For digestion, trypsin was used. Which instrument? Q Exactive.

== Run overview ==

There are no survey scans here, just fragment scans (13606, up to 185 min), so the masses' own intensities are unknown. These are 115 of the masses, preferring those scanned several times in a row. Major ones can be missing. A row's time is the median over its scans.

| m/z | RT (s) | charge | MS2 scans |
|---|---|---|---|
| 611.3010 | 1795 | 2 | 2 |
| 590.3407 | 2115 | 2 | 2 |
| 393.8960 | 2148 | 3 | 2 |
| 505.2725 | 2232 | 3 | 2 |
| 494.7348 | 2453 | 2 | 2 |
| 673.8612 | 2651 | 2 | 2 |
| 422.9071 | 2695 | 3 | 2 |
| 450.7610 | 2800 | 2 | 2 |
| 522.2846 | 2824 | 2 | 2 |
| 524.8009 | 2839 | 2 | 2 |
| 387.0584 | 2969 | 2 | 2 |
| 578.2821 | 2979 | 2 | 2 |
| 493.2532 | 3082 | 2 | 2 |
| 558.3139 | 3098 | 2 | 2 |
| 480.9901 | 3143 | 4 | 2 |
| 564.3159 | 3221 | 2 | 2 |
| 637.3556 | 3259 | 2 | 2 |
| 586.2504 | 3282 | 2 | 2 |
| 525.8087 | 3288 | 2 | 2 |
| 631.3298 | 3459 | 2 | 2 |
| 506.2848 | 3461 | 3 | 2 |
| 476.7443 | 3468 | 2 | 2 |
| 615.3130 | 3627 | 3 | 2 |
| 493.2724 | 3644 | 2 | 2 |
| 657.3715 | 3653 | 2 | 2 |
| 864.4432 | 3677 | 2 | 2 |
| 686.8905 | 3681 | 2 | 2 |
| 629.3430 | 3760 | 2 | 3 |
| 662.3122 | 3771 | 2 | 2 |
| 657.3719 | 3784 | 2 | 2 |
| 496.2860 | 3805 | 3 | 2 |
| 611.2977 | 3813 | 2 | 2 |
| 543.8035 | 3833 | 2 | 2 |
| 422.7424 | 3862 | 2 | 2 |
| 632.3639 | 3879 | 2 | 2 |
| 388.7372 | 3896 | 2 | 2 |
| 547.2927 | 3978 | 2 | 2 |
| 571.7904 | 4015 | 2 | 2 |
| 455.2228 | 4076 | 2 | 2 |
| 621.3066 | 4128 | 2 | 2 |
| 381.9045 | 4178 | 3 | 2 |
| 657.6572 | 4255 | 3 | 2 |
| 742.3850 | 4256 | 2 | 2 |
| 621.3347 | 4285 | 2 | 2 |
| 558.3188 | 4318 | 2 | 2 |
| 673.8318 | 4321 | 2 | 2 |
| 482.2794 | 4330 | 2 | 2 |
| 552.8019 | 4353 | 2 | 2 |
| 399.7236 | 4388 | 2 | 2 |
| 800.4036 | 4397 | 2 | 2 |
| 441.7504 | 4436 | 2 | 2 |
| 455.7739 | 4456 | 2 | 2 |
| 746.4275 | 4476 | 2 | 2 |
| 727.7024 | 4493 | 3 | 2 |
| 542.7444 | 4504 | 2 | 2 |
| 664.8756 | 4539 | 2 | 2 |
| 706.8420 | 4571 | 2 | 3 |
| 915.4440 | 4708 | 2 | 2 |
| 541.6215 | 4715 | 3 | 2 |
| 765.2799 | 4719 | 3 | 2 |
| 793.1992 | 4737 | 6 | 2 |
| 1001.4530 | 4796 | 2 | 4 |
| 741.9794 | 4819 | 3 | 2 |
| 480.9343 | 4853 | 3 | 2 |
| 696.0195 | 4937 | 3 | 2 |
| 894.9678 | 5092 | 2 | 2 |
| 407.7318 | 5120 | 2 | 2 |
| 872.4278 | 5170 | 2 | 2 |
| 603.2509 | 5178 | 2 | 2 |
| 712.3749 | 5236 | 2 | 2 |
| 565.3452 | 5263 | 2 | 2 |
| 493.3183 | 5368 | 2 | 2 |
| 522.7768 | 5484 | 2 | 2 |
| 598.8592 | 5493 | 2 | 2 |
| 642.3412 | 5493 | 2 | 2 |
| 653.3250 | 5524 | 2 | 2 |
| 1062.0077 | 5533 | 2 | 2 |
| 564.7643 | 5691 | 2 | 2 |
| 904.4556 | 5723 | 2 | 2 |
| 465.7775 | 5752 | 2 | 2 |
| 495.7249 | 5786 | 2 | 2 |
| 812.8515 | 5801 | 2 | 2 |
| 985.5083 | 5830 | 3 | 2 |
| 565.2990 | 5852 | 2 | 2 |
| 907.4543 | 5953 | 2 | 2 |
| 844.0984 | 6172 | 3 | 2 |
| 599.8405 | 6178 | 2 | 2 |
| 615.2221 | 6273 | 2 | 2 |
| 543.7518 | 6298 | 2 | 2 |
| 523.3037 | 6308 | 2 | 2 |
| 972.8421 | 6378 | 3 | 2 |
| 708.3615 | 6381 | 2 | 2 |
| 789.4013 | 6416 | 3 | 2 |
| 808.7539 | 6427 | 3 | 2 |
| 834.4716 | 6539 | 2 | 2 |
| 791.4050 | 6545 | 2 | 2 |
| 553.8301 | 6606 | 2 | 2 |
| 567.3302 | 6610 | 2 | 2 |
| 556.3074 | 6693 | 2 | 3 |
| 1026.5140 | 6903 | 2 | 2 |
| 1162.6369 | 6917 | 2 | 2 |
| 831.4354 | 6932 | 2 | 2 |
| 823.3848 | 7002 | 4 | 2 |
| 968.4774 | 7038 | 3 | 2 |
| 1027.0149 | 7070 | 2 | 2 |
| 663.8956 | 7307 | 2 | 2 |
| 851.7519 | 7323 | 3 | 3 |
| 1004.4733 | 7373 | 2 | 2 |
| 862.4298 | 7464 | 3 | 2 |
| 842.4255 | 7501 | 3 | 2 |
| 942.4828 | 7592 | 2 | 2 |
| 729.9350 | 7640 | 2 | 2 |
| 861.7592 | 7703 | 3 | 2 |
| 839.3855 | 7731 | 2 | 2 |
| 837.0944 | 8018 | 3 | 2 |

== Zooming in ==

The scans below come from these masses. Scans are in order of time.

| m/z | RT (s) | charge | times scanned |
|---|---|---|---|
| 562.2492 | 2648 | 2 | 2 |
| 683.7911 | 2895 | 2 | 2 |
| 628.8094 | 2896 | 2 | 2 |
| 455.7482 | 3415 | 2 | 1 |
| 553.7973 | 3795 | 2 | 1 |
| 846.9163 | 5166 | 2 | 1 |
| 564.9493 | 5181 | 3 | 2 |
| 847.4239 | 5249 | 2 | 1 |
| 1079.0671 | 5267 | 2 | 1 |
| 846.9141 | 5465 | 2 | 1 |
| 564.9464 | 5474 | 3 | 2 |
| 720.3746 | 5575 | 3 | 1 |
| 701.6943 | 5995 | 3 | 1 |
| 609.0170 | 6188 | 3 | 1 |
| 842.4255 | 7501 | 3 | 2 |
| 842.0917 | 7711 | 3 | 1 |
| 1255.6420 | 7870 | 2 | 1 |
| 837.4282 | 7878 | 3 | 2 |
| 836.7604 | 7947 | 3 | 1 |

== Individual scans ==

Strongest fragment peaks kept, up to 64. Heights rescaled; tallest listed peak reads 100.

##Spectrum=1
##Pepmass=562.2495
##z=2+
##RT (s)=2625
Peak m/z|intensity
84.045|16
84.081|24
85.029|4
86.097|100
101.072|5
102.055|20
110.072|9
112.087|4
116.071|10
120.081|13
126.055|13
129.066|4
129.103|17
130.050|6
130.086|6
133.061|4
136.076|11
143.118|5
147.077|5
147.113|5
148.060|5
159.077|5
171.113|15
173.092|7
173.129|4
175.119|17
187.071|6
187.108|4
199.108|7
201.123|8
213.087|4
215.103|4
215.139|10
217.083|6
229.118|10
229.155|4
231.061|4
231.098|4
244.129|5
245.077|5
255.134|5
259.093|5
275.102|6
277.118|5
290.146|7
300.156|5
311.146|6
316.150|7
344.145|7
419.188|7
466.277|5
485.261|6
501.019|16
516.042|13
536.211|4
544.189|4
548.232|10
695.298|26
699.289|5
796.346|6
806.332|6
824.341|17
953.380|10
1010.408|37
Annotated peaks: 84.05 (Imm-E-H2O), 86.10 (Imm-L/I), 102.06 (Imm-E), 112.09 (Imm-R-NH3), 120.08 (Imm-F), 143.12 (a2), 159.08 (int(GE-CO)), 171.11 (b2), 175.12 (y1), 187.07 (int(GE)), 217.08 (int(ED-CO)), 231.10 (int(EE-CO)), 245.08 (int(ED)), 259.09 (int(EE)), 277.12 (int(EF)), 290.15 (y2), 300.16 (b3), 419.19 (y3), 548.23 (y4), 695.30 (y5), 806.33 (y6-H2O), 824.34 (y6), 953.38 (y7), 1010.41 (y8)
Assignment: IGEEFEEDR
ID confidence: about even, 50%
Next best: LGEEFEEDR, about even, 50%
The I/L forms fit the peaks equally well.

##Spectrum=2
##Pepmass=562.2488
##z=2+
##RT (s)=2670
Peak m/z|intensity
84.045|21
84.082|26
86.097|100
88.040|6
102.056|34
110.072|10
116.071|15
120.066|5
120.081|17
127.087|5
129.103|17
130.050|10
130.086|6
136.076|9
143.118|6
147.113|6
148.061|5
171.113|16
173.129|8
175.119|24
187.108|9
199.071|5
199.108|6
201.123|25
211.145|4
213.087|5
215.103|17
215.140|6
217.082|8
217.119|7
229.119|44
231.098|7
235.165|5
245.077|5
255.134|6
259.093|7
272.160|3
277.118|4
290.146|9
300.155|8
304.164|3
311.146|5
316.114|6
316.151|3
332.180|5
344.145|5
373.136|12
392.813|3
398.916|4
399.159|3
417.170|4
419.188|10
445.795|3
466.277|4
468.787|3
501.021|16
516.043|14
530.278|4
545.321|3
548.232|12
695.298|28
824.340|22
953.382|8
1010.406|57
Annotated peaks: 84.05 (Imm-E-H2O), 86.10 (Imm-L/I), 88.04 (Imm-D), 102.06 (Imm-E), 120.08 (Imm-F), 143.12 (a2), 171.11 (b2), 175.12 (y1), 217.08 (int(ED-CO)), 231.10 (int(EE-CO)), 245.08 (int(ED)), 259.09 (int(EE)), 272.16 (a3), 277.12 (int(EF)), 290.15 (y2), 300.16 (b3), 316.11 (int(GEE)), 419.19 (y3), 548.23 (y4), 695.30 (y5), 824.34 (y6), 953.38 (y7), 1010.41 (y8)
Assignment: IGEEFEEDR
ID confidence: about even, 50%
Next best: LGEEFEEDR, about even, 50%
The I/L forms fit the peaks equally well.

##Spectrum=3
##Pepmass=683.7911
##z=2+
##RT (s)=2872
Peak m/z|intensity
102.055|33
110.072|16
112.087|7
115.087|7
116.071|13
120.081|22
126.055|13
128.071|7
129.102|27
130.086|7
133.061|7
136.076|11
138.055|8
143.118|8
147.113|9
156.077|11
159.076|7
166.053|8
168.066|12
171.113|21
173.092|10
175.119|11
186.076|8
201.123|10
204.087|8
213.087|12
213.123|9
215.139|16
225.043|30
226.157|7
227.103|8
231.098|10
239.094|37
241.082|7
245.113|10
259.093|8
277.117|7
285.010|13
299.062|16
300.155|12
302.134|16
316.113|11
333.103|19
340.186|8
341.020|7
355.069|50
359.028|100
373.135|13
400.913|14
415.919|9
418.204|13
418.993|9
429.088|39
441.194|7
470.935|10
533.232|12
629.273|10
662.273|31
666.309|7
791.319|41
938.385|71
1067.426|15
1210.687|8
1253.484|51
Annotated peaks: 102.06 (Imm-E), 112.09 (Imm-R-NH3), 120.08 (Imm-F), 143.12 (a2), 171.11 (b2), 300.16 (b3), 316.11 (int(GEE)), 418.20 (y4), 533.23 (y5), 662.27 (y6), 791.32 (y7), 938.39 (y8), 1067.43 (y9), 1253.48 (y11)
Assignment: LGEEFEEDRADG
ID confidence: almost certain, 99%

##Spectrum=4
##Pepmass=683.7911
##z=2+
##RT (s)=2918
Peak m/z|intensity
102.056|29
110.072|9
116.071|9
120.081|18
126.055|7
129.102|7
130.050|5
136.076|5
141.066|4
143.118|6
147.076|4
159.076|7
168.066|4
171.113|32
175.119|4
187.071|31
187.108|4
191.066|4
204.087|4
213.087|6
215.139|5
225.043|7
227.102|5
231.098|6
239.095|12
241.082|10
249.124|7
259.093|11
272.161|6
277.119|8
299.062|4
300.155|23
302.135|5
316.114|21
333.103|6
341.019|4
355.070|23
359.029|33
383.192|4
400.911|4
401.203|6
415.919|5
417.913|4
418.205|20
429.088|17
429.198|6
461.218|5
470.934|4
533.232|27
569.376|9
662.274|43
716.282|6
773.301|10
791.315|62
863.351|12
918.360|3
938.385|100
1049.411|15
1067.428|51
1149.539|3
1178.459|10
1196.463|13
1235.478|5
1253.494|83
The same precursor as scan 3. Recurring here: scan 3's b3, y4, y5, y6, y7, y8, y9 and y11.
Annotated peaks: 102.06 (Imm-E), 120.08 (Imm-F), 143.12 (a2), 159.08 (int(GE-CO)), 171.11 (b2), 187.07 (int(GE)), 191.07 (y2), 231.10 (int(EE-CO)), 241.08 (int(EE-H2O)), 249.12 (int(EF-CO)), 259.09 (int(EE)), 272.16 (a3), 277.12 (int(EF)), 300.16 (b3), 316.11 (int(GEE)), 401.20 (a4), 418.21 (y4), 429.20 (b4), 533.23 (y5), 662.27 (y6), 773.30 (y7-H2O), 791.32 (y7), 938.39 (y8), 1049.41 (y9-H2O), 1067.43 (y9), 1178.46 (y10-H2O), 1196.46 (y10), 1235.48 (y11-H2O), 1253.49 (y11)
Assignment: LGEEFEEDRADG
ID confidence: almost certain, 99%

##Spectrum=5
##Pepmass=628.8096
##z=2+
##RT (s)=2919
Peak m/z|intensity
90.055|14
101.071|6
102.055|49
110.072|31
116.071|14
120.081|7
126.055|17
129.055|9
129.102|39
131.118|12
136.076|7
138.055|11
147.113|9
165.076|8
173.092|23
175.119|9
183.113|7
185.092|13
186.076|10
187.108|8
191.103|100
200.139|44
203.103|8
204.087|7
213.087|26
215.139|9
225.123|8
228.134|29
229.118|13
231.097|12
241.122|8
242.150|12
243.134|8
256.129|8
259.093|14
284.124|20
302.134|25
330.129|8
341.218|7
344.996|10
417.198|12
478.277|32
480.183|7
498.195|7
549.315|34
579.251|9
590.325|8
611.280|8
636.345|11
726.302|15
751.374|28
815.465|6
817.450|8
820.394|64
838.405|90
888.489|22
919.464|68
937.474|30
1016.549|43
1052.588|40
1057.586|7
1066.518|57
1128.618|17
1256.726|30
Annotated peaks: 90.06 (y1), 102.06 (Imm-E), 110.07 (Imm-H), 173.09 (y2-H2O), 191.10 (y2), 200.14 (a2), 228.13 (b2), 302.13 (y3-H2O), 341.22 (b3), 478.28 (b4), 919.46 (b9-H2O), 937.47 (b9), 1066.52 (b10)
Assignment: NIIHGSDSIETA
ID confidence: almost certain, 99%

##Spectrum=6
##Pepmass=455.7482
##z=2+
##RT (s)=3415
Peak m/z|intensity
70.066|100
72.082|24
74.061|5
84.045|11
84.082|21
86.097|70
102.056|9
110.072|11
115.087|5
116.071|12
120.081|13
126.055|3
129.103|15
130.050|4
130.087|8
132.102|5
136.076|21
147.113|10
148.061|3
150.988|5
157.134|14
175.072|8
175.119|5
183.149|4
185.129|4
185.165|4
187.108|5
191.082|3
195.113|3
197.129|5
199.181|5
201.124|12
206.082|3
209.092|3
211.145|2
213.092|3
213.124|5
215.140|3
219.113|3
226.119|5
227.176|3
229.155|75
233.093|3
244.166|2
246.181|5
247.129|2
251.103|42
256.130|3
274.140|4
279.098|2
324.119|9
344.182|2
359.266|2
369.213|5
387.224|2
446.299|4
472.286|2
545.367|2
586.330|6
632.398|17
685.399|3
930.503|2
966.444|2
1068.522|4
Annotated peaks: 72.08 (Imm-V), 84.08 (Imm-K-NH3), 86.10 (Imm-L/I), 129.10 (y1-H2O), 130.09 (y1-NH3), 136.08 (Imm-Y), 147.11 (y1), 187.11 (int(SV)), 201.12 (int(SL)), 215.14 (y4-NH3^2+), 229.16 (y2-NH3), 246.18 (y2), 251.10 (a2), 256.13 (int(SVS-H2O)), 274.14 (int(SVS)), 279.10 (b2), 359.27 (y3), 387.22 (int(SVSL)), 446.30 (y4), 545.37 (y5), 632.40 (y6)
Assignment: DYSVSLVK
ID confidence: almost certain, 99%

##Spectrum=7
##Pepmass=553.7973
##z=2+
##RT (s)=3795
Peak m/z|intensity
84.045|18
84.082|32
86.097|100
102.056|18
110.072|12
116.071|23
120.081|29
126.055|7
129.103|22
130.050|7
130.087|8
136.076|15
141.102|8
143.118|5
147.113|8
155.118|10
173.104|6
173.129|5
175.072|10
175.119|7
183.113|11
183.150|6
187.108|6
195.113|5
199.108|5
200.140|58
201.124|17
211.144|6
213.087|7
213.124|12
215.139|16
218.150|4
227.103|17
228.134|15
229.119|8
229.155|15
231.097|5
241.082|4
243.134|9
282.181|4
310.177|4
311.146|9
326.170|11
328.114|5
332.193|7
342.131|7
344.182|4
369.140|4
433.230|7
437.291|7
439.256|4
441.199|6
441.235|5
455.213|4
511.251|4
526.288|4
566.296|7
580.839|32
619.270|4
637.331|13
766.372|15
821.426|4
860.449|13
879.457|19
Annotated peaks: 84.05 (Imm-E-H2O), 84.08 (Imm-K-NH3), 86.10 (Imm-L/I), 102.06 (Imm-E), 120.08 (Imm-F), 129.10 (y1-H2O), 130.09 (y1-NH3), 147.11 (y1), 200.14 (a2), 201.12 (y2-NH3), 218.15 (y2), 228.13 (b2), 332.19 (y3), 566.30 (y5), 637.33 (y6), 766.37 (y7), 879.46 (y8)
Assignment: NILEASFNAK
ID confidence: almost certain, 99%

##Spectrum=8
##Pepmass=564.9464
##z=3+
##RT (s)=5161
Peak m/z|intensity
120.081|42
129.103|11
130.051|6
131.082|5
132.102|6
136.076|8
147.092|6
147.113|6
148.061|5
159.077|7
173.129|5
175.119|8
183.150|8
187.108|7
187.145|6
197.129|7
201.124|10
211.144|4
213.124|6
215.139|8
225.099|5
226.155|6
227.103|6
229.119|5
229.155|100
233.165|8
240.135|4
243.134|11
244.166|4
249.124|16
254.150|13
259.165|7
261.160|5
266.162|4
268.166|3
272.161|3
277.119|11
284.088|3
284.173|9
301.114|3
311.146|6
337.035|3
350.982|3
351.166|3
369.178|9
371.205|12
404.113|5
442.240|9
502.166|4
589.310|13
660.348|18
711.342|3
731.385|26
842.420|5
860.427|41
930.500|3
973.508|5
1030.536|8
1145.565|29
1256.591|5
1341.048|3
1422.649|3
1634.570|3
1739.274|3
Annotated peaks: 120.08 (Imm-F), 129.10 (y1-H2O), 131.08 (a2), 147.11 (y1), 159.08 (b2), 187.15 (int(TI-CO)), 197.13 (int(TI-H2O)), 215.14 (int(TI)), 225.10 (int(SH)), 233.17 (int(IF-CO)), 243.13 (int(IE)), 244.17 (a3), 249.12 (int(FE-CO)), 254.15 (b3-H2O), 261.16 (int(IF)), 266.16 (y2-H2O), 272.16 (b3), 277.12 (int(FE)), 284.17 (y2), 371.21 (y3), 442.24 (y4), 589.31 (y5), 660.35 (y6), 711.34 (y13^2+), 731.39 (y7), 842.42 (y8-H2O), 860.43 (y8), 973.51 (y9), 1030.54 (y10), 1145.57 (y11), 1256.59 (y12-H2O)
Assignment: GTIFEN(+0.98)GIEAAFASHK
ID confidence: highly likely, 90%

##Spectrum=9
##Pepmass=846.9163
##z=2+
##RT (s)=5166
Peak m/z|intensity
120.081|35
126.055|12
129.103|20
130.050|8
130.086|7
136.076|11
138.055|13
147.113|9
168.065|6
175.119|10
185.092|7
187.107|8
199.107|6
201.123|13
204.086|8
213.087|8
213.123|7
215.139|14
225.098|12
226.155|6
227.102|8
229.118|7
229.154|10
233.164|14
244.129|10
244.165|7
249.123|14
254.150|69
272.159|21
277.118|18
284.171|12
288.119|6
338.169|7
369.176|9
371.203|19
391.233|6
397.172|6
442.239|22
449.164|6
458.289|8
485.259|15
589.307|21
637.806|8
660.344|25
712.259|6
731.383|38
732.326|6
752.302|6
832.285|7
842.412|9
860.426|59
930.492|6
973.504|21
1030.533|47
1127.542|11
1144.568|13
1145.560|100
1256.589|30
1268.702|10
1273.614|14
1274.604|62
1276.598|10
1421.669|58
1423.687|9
The same neutral mass as scan 8, in a different charge state and at about the same time. Shared peaks include that scan's y4, y5, y6, y7, y8, y9, y10 and y11.
Annotated peaks: 120.08 (Imm-F), 129.10 (y1-H2O), 130.09 (y1-NH3), 147.11 (y1), 215.14 (int(TI)), 225.10 (int(SH)), 244.17 (a3), 249.12 (int(FE-CO)), 254.15 (b3-H2O), 272.16 (b3), 277.12 (int(FE)), 284.17 (y2), 371.20 (y3), 442.24 (y4), 449.16 (int(FEN(+0.98)G)), 589.31 (y5), 637.81 (y12^2+), 660.34 (y6), 731.38 (y7), 842.41 (y8-H2O), 860.43 (y8), 973.50 (y9), 1030.53 (y10), 1127.54 (y11-H2O), 1145.56 (y11), 1256.59 (y12-H2O), 1274.60 (y12), 1421.67 (y13)
Assignment: GTIFEN(+0.98)GIEAAFASHK
ID confidence: almost certain, 98%

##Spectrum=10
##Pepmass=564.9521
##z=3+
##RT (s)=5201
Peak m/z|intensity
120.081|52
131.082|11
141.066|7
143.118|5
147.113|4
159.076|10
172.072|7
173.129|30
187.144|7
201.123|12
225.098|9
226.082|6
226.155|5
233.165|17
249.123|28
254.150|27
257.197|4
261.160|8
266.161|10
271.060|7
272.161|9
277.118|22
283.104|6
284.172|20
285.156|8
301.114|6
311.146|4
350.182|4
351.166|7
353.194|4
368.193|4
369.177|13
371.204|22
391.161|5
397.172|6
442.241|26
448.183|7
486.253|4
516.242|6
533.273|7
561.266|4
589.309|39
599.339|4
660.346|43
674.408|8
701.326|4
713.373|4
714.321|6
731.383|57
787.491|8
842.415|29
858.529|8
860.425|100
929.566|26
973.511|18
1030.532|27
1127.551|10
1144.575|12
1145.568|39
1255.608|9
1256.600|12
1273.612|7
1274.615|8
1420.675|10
Annotated peaks: 120.08 (Imm-F), 131.08 (a2), 141.07 (b2-H2O), 147.11 (y1), 159.08 (b2), 172.07 (int(NG)), 225.10 (int(SH)), 233.17 (int(IF-CO)), 249.12 (int(FE-CO)), 254.15 (b3-H2O), 261.16 (int(IF)), 266.16 (y2-H2O), 272.16 (b3), 277.12 (int(FE)), 283.10 (int(ENG-H2O)), 284.17 (y2), 285.16 (int(NGI)), 301.11 (int(ENG)), 353.19 (y3-H2O), 371.20 (y3), 391.16 (int(FEN)), 442.24 (y4), 448.18 (int(FENG)), 589.31 (y5), 660.35 (y6), 701.33 (b7-H2O), 713.37 (y7-H2O), 731.38 (y7), 842.42 (y8-H2O), 860.43 (y8), 973.51 (y9), 1030.53 (y10), 1127.55 (y11-NH3), 1144.58 (y11), 1145.57 (y11 isotope), 1255.61 (y12-H2O), 1256.60 (y12-NH3), 1273.61 (y12), 1274.62 (y12 isotope), 1420.68 (y13)
Assignment: GTIFENGIEAAFASHK isolated at M+1
ID confidence: almost certain, 99%

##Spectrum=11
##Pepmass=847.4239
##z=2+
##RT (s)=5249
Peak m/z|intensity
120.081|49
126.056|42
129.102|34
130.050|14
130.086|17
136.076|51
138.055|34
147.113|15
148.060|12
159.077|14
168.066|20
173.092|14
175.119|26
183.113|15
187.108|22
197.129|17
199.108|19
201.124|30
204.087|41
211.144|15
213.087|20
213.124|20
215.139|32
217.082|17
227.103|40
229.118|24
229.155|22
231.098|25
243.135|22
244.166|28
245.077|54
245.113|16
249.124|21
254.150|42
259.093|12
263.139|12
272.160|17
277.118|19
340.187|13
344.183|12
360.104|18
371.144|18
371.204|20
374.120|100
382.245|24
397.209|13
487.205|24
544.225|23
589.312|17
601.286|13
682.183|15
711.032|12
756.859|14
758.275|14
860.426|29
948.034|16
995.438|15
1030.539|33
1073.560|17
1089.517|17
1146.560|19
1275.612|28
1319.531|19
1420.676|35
Annotated peaks: 120.08 (Imm-F), 129.10 (y1-H2O), 130.09 (y1-NH3), 147.11 (y1), 159.08 (b2), 244.17 (a3), 254.15 (b3-H2O), 272.16 (b3), 371.20 (y3), 589.31 (y5), 860.43 (y8), 1030.54 (y10), 1420.68 (y13)
Assignment: GTIFENGIEAAFASHK isolated at M+2
ID confidence: more likely than not, 70%
Next best: another sequence or form, less likely, 30%

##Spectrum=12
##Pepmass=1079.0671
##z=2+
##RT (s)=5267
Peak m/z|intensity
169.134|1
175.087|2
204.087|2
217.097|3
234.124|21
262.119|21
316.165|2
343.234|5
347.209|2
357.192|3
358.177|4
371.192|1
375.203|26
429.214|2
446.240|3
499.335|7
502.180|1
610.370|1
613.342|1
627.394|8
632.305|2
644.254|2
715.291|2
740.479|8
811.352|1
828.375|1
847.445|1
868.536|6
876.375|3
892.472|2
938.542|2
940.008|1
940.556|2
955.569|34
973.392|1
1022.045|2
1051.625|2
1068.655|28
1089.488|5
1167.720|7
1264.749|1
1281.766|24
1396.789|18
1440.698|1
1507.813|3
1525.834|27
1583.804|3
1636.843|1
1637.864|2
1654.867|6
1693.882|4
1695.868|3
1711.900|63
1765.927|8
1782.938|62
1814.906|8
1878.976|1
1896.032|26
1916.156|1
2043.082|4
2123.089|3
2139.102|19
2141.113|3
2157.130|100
Annotated peaks: 234.12 (a2), 262.12 (b2), 343.23 (y3), 347.21 (a3), 357.19 (b3-H2O), 358.18 (b3-NH3), 371.19 (int(LAGE)), 375.20 (b3), 429.21 (b4-NH3), 446.24 (b4), 499.34 (y4), 610.37 (y5-NH3), 627.39 (y5), 632.31 (b6), 740.48 (y6), 847.45 (y15-H2O^2+), 868.54 (y7), 876.38 (b8), 938.54 (y8-NH3), 940.01 (y17-NH3^2+), 955.57 (y8), 973.39 (b9-NH3), 1022.05 (y18^2+), 1051.63 (y9-NH3), 1068.66 (y9), 1089.49 (b10), 1167.72 (y10), 1264.75 (y11-NH3), 1281.77 (y11), 1396.79 (y12), 1507.81 (y13-H2O), 1525.83 (y13), 1637.86 (y14-NH3), 1654.87 (y14), 1693.88 (y15-H2O), 1711.90 (y15), 1782.94 (y16), 1814.91 (b16), 1896.03 (y17), 2043.08 (y18), 2157.13 (prec)
Assignment: NFLAGEEDNVISQIQRPVK
ID confidence: almost certain, 99%

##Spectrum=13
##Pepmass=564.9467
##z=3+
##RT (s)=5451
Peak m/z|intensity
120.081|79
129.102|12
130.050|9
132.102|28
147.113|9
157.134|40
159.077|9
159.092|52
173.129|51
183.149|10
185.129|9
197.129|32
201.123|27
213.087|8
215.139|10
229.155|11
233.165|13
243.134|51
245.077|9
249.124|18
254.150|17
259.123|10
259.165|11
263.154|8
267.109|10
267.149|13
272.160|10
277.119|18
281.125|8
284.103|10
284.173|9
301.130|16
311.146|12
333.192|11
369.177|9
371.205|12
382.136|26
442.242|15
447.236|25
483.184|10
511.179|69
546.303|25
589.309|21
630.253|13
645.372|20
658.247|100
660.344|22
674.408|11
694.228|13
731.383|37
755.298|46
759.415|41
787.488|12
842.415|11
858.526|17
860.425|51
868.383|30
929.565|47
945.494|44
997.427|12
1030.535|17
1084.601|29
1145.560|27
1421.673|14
The same neutral mass as scan 9, at another charge, but 5 min later. Recurring here: that scan's y4, y5, y6, y7, y8, y10, y11 and y13.
Annotated peaks: 120.08 (Imm-F), 129.10 (y1-H2O), 147.11 (y1), 159.08 (b2), 254.15 (b3-H2O), 267.15 (y2-NH3), 272.16 (b3), 284.17 (y2), 371.21 (y3), 442.24 (y4), 589.31 (y5), 660.34 (y6), 731.38 (y7), 842.42 (y8-H2O), 860.43 (y8), 1030.54 (y10), 1145.56 (y11), 1421.67 (y13)
Assignment: GTIFEN(+0.98)GIEAAFASHK
ID confidence: almost certain, 98%

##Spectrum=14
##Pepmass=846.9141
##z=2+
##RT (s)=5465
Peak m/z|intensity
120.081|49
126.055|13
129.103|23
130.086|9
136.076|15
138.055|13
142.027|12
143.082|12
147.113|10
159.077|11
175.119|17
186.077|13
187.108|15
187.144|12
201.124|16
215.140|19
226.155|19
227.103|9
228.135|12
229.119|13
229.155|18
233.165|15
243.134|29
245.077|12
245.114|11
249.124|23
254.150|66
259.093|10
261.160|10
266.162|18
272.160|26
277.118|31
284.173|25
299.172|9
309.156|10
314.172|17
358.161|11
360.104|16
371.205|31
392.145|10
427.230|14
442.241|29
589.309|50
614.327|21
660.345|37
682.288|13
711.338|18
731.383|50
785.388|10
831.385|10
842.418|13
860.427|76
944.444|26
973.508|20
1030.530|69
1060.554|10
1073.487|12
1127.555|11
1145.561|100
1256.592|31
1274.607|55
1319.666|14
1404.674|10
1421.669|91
Same neutral mass as scan 8, at another charge, but 5 min later. The peaks in common include scan 8's y5, y6, y7, y8, y9, y10, y11 and y13^2+.
Annotated peaks: 120.08 (Imm-F), 129.10 (y1-H2O), 130.09 (y1-NH3), 143.08 (int(AA)), 147.11 (y1), 159.08 (b2), 187.14 (int(TI-CO)), 215.14 (int(TI)), 233.17 (int(IF-CO)), 243.13 (int(IE)), 245.08 (int(EN(+0.98))), 249.12 (int(FE-CO)), 254.15 (b3-H2O), 261.16 (int(IF)), 266.16 (y2-H2O), 272.16 (b3), 277.12 (int(FE)), 284.17 (y2), 314.17 (int(IEA)), 371.21 (y3), 392.15 (int(FEN(+0.98))), 442.24 (y4), 589.31 (y5), 660.35 (y6), 711.34 (y13^2+), 731.38 (y7), 842.42 (y8-H2O), 860.43 (y8), 944.44 (b9-H2O), 973.51 (y9), 1030.53 (y10), 1127.56 (y11-H2O), 1145.56 (y11), 1256.59 (y12-H2O), 1274.61 (y12), 1421.67 (y13)
Assignment: GTIFEN(+0.98)GIEAAFASHK
ID confidence: almost certain, 99%

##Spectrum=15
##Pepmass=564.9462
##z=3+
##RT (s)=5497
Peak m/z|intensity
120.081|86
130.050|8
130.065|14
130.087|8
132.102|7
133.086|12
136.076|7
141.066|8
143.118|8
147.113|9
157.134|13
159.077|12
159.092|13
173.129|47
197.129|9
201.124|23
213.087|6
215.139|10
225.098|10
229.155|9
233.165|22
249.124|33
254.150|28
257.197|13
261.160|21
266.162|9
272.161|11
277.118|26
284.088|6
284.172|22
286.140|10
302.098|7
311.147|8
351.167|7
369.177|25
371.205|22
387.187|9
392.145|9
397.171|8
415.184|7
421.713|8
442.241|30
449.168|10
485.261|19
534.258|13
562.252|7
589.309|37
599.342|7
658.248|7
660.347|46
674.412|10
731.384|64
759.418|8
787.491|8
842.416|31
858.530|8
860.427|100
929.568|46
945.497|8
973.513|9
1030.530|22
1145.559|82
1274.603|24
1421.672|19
The same precursor as scan 8, but 6 min later. The peaks in common include that scan's y4, y5, y6, y7, y8, y9, y10 and y11.
Annotated peaks: 120.08 (Imm-F), 130.09 (y1-NH3), 141.07 (b2-H2O), 147.11 (y1), 159.08 (b2), 197.13 (int(TI-H2O)), 215.14 (int(TI)), 225.10 (int(SH)), 233.17 (int(IF-CO)), 249.12 (int(FE-CO)), 254.15 (b3-H2O), 261.16 (int(IF)), 266.16 (y2-H2O), 272.16 (b3), 277.12 (int(FE)), 284.09 (int(EN(+0.98)G-H2O)), 284.17 (y2), 286.14 (int(N(+0.98)GI)), 302.10 (int(EN(+0.98)G)), 371.21 (y3), 392.15 (int(FEN(+0.98))), 415.18 (int(EN(+0.98)GI)), 421.71 (y8-H2O^2+), 442.24 (y4), 449.17 (int(FEN(+0.98)G)), 589.31 (y5), 660.35 (y6), 731.38 (y7), 842.42 (y8-H2O), 860.43 (y8), 973.51 (y9), 1030.53 (y10), 1145.56 (y11), 1274.60 (y12), 1421.67 (y13)
Assignment: GTIFEN(+0.98)GIEAAFASHK
ID confidence: almost certain, 99%

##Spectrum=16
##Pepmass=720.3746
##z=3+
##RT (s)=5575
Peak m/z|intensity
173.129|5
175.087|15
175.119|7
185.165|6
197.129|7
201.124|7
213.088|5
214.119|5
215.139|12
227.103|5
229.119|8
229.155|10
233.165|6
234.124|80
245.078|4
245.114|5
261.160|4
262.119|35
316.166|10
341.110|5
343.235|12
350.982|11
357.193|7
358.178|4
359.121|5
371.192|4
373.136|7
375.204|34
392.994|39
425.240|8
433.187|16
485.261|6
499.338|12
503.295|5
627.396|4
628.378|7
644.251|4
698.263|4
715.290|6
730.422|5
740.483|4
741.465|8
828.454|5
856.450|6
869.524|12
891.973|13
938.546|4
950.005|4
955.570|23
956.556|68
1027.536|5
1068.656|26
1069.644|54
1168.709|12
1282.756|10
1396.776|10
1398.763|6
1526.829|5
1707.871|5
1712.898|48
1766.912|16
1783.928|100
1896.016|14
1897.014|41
Annotated peaks: 173.13 (int(IS-CO)), 197.13 (int(PV)), 201.12 (int(IS)), 214.12 (int(NV)), 229.16 (y2-NH3), 233.17 (int(FL-CO)), 234.12 (a2), 245.08 (int(ED)), 261.16 (int(FL)), 262.12 (b2), 341.11 (int(EDN-H2O)), 343.24 (y3), 357.19 (b3-H2O), 358.18 (b3-NH3), 359.12 (int(EDN)), 371.19 (int(QIQ(+0.98))), 375.20 (b3), 499.34 (y4), 628.38 (y5), 741.47 (y6), 869.52 (y7), 938.55 (y8-H2O), 956.56 (y8), 1069.64 (y9), 1168.71 (y10), 1282.76 (y11), 1526.83 (y13), 1712.90 (y15), 1766.91 (y16-NH3), 1783.93 (y16), 1897.01 (y17)
Assignment: NFLAGEEDNVISQIQ(+0.98)RPVK isolated at M+1
ID confidence: highly likely, 90%

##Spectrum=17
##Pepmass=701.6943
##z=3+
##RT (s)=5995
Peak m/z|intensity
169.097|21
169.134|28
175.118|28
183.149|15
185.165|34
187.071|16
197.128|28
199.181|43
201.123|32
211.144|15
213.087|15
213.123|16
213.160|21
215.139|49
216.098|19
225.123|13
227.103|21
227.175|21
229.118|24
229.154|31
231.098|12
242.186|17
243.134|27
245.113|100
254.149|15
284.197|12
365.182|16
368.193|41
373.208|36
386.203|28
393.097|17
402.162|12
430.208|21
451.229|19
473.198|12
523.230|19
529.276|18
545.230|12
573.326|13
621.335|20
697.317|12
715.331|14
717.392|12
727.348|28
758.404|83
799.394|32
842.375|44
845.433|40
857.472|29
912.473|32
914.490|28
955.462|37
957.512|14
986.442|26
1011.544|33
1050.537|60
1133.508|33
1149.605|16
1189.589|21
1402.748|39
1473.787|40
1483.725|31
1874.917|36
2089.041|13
Annotated peaks: 215.14 (a2), 216.10 (int(GAS)), 225.12 (b2-H2O), 227.10 (y2-H2O), 243.13 (b2), 245.11 (y2), 373.21 (y3), 402.16 (int(SQAD)), 573.33 (y5), 697.32 (b7-H2O), 715.33 (b7), 758.40 (y8), 857.47 (y9), 986.44 (b10), 1133.51 (b11)
Assignment: ELASQADVDGFLVGGASLKPE
ID confidence: highly likely, 90%

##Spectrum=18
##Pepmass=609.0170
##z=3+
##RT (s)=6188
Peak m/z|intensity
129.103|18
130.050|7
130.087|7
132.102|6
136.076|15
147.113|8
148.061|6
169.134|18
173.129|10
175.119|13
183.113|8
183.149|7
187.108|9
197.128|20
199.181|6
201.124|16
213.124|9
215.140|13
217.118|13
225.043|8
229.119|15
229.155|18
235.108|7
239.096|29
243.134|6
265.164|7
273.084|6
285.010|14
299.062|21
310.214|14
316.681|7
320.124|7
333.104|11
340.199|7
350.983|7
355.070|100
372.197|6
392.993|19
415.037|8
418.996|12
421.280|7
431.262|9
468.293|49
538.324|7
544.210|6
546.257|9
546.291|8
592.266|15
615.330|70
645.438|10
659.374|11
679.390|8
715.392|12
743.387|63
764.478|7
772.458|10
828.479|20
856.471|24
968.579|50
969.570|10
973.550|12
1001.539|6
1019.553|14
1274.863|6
Annotated peaks: 129.10 (y1-H2O), 130.09 (y1-NH3), 147.11 (y1), 187.11 (y2-NH3), 310.21 (int(LPV)), 372.20 (b6^2+), 431.26 (y4), 468.29 (b4), 538.32 (int(PVLID)), 546.29 (y5), 615.33 (b5), 659.37 (y6), 679.39 (b6-CH4SO), 715.39 (a6), 743.39 (b6), 772.46 (y7), 828.48 (a7), 856.47 (b7), 968.58 (y9)
Assignment: RTPLM(+15.99)QLPVLIDLNGK isolated at M+1
ID confidence: almost certain, 99%

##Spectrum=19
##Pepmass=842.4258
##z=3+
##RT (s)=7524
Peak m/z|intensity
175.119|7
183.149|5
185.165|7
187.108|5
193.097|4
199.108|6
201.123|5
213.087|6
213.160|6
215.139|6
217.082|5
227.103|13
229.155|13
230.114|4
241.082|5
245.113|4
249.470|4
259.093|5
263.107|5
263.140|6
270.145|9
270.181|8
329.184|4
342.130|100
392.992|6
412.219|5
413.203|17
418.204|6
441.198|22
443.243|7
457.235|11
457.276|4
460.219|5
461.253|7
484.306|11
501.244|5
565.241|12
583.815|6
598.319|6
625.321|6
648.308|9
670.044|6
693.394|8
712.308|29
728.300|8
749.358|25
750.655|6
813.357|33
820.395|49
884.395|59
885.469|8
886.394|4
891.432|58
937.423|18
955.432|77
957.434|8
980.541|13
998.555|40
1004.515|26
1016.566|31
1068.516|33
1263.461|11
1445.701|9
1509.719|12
Annotated peaks: 175.12 (y1), 185.17 (a2), 213.16 (b2), 230.11 (int(GAT)), 270.18 (b3), 329.18 (int(VGAT)), 342.13 (int(PED)), 441.20 (int(PEDV)), 501.24 (y4-CH4SO), 565.24 (y4), 598.32 (b7-H2O), 625.32 (int(PEDVIA)), 648.31 (y5-CH4SO), 712.31 (y5), 749.36 (y6-CH4SO), 813.36 (y6), 820.40 (y7-CH4SO), 884.40 (y7), 885.47 (b10-H2O), 891.43 (y8-CH4SO), 937.42 (y8-H2O), 955.43 (y8), 998.56 (b11-H2O), 1004.52 (y9-CH4SO), 1016.57 (b11), 1068.52 (y9)
Assignment: LVGATSSLSSIPEDVIAATFNM(+15.99)ER isolated at M+1
ID confidence: highly likely, 90%

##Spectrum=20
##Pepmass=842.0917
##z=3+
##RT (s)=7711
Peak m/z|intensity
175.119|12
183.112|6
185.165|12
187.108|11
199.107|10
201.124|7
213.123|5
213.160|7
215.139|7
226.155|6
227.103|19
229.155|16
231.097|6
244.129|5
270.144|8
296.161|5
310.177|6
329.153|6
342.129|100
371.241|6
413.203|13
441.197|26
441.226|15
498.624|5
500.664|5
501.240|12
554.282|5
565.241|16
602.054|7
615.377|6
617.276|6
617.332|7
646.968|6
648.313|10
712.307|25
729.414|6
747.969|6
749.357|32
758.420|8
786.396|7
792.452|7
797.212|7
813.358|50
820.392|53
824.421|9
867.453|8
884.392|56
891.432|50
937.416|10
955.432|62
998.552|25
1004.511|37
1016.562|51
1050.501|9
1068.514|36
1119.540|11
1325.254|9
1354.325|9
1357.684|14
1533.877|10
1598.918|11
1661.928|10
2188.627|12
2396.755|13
Annotated peaks: 175.12 (y1), 185.17 (a2), 213.16 (b2), 244.13 (int(AAT)), 342.13 (int(PED)), 441.20 (int(PEDV)), 501.24 (y4-CH4SO), 554.28 (int(PEDVI)), 565.24 (y4), 648.31 (y5-CH4SO), 712.31 (y5), 729.41 (b8), 749.36 (y6-CH4SO), 813.36 (y6), 820.39 (y7-CH4SO), 884.39 (y7), 891.43 (y8-CH4SO), 937.42 (y8-H2O), 955.43 (y8), 998.55 (b11-H2O), 1004.51 (y9-CH4SO), 1016.56 (b11), 1050.50 (y9-H2O), 1068.51 (y9), 1119.54 (y21-NH3^2+), 1357.68 (b14)
Assignment: LVGATSSLSSIPEDVIAATFNM(+15.99)ER
ID confidence: highly likely, 90%

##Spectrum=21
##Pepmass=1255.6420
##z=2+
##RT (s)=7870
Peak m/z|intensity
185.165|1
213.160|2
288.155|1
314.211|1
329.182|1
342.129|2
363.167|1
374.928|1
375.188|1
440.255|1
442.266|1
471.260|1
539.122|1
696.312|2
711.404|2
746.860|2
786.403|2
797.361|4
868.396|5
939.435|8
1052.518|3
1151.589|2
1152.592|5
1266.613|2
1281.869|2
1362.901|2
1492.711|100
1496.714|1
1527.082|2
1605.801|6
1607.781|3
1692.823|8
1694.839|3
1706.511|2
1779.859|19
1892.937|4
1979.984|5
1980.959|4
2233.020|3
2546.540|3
Annotated peaks: 185.17 (a2), 213.16 (b2), 288.16 (int(SSL)), 329.18 (int(VGAT)), 342.13 (int(PED)), 363.17 (int(TFN)), 375.19 (int(SSLS)), 442.27 (b5), 696.31 (y5), 711.40 (b8-H2O), 746.86 (y13^2+), 797.36 (y6), 868.40 (y7), 939.44 (y8), 1052.52 (y9), 1151.59 (y10), 1152.59 (y10 isotope), 1266.61 (y11), 1492.71 (y13), 1605.80 (y14), 1692.82 (y15), 1779.86 (y16), 1892.94 (y17), 1979.98 (y18)
Assignment: LVGATSSLSSIPEDVIAATFNMER isolated at M+2
ID confidence: almost certain, 99%

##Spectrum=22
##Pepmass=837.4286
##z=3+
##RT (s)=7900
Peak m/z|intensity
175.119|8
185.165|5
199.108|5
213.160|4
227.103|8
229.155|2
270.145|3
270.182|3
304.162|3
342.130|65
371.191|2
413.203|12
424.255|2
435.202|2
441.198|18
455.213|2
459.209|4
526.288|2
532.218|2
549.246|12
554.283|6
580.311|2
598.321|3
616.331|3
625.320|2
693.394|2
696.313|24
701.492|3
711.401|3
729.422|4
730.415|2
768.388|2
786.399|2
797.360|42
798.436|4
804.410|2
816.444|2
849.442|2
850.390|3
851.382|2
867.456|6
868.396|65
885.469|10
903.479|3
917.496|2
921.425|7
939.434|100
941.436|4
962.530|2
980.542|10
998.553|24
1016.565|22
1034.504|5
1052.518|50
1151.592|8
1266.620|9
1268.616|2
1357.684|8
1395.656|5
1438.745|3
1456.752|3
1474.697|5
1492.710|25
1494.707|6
Annotated peaks: 175.12 (y1), 185.17 (a2), 199.11 (int(PE-CO)), 213.16 (b2), 227.10 (int(PE)), 270.18 (b3), 304.16 (y2), 342.13 (int(PED)), 424.26 (b5-H2O), 435.20 (y3), 441.20 (int(PEDV)), 455.21 (int(IPED)), 532.22 (y4-NH3), 549.25 (y4), 554.28 (int(PEDVI)), 598.32 (b7-H2O), 616.33 (b7), 625.32 (int(PEDVIA)), 696.31 (y5), 711.40 (b8-H2O), 797.36 (y6), 798.44 (b9-H2O), 816.44 (b9), 850.39 (y7-H2O), 868.40 (y7), 885.47 (b10-H2O), 903.48 (b10), 921.43 (y8-H2O), 939.43 (y8), 998.55 (b11-H2O), 1016.57 (b11), 1034.50 (y9-H2O), 1052.52 (y9), 1151.59 (y10), 1266.62 (y11), 1357.68 (b14), 1395.66 (y12), 1438.75 (b15-H2O), 1456.75 (b15), 1474.70 (y13-H2O), 1492.71 (y13)
Assignment: LVGATSSLSSIPEDVIAATFNMER isolated at M+2
ID confidence: almost certain, 99%

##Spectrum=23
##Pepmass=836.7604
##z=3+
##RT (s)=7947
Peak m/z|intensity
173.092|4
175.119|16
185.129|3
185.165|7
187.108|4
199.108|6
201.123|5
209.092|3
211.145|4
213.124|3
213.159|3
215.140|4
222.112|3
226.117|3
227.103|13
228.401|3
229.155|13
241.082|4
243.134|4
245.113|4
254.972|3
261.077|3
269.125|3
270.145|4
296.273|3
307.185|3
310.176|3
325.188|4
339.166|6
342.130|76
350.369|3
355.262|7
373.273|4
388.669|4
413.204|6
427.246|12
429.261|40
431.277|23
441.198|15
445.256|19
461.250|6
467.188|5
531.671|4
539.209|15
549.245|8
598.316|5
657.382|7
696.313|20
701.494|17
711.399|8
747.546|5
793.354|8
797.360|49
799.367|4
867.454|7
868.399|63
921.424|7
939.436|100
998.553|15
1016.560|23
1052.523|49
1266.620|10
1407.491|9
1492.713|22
Relative to scan 20, this peptide measures about 15.99 Da lighter. Recurring here: that scan's b2, b11 and y1. Moved by the same mass: that scan's y4 to 549.25, y5 to 696.31, y6 to 797.36, y7 to 868.40, y8 to 939.44.
Annotated peaks: 173.09 (int(AT)), 175.12 (y1), 185.13 (int(IA)), 185.17 (a2), 199.11 (int(PE-CO)), 201.12 (int(SL)), 209.09 (int(PE-H2O)), 211.15 (int(IP)), 213.16 (b2), 227.10 (int(PE)), 342.13 (int(PED)), 441.20 (int(PEDV)), 549.25 (y4), 598.32 (b7-H2O), 696.31 (y5), 711.40 (b8-H2O), 797.36 (y6), 868.40 (y7), 921.42 (y8-H2O), 939.44 (y8), 998.55 (b11-H2O), 1016.56 (b11), 1052.52 (y9), 1266.62 (y11), 1492.71 (y13)
Assignment: LVGATSSLSSIPEDVIAATFNMER
ID confidence: highly likely, 90%

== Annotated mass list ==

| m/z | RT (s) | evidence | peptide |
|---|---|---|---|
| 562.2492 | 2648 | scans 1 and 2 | IGEEFEEDR (I or L uncertain) |
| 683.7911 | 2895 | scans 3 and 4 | LGEEFEEDRADG |
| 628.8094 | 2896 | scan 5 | NIIHGSDSIETA |
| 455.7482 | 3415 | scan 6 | DYSVSLVK |
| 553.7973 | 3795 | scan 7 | NILEASFNAK |
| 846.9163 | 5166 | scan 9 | GTIFEN(+0.98)GIEAAFASHK |
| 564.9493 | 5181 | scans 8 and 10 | GTIFENGIEAAFASHK isolated at M+1 |
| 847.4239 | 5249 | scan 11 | GTIFENGIEAAFASHK isolated at M+2 (uncertain) |
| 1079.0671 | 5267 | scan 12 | NFLAGEEDNVISQIQRPVK |
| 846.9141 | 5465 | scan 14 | GTIFEN(+0.98)GIEAAFASHK |
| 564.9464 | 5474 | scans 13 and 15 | GTIFEN(+0.98)GIEAAFASHK |
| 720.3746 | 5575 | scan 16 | NFLAGEEDNVISQIQ(+0.98)RPVK isolated at M+1 |
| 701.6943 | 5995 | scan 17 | ELASQADVDGFLVGGASLKPE |
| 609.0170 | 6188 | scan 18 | RTPLM(+15.99)QLPVLIDLNGK isolated at M+1 |
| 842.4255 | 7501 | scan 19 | LVGATSSLSSIPEDVIAATFNM(+15.99)ER isolated at M+1 |
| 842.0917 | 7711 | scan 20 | LVGATSSLSSIPEDVIAATFNM(+15.99)ER |
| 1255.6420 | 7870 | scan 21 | LVGATSSLSSIPEDVIAATFNMER isolated at M+2 |
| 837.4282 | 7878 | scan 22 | LVGATSSLSSIPEDVIAATFNMER isolated at M+2 |
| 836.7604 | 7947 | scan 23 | LVGATSSLSSIPEDVIAATFNMER |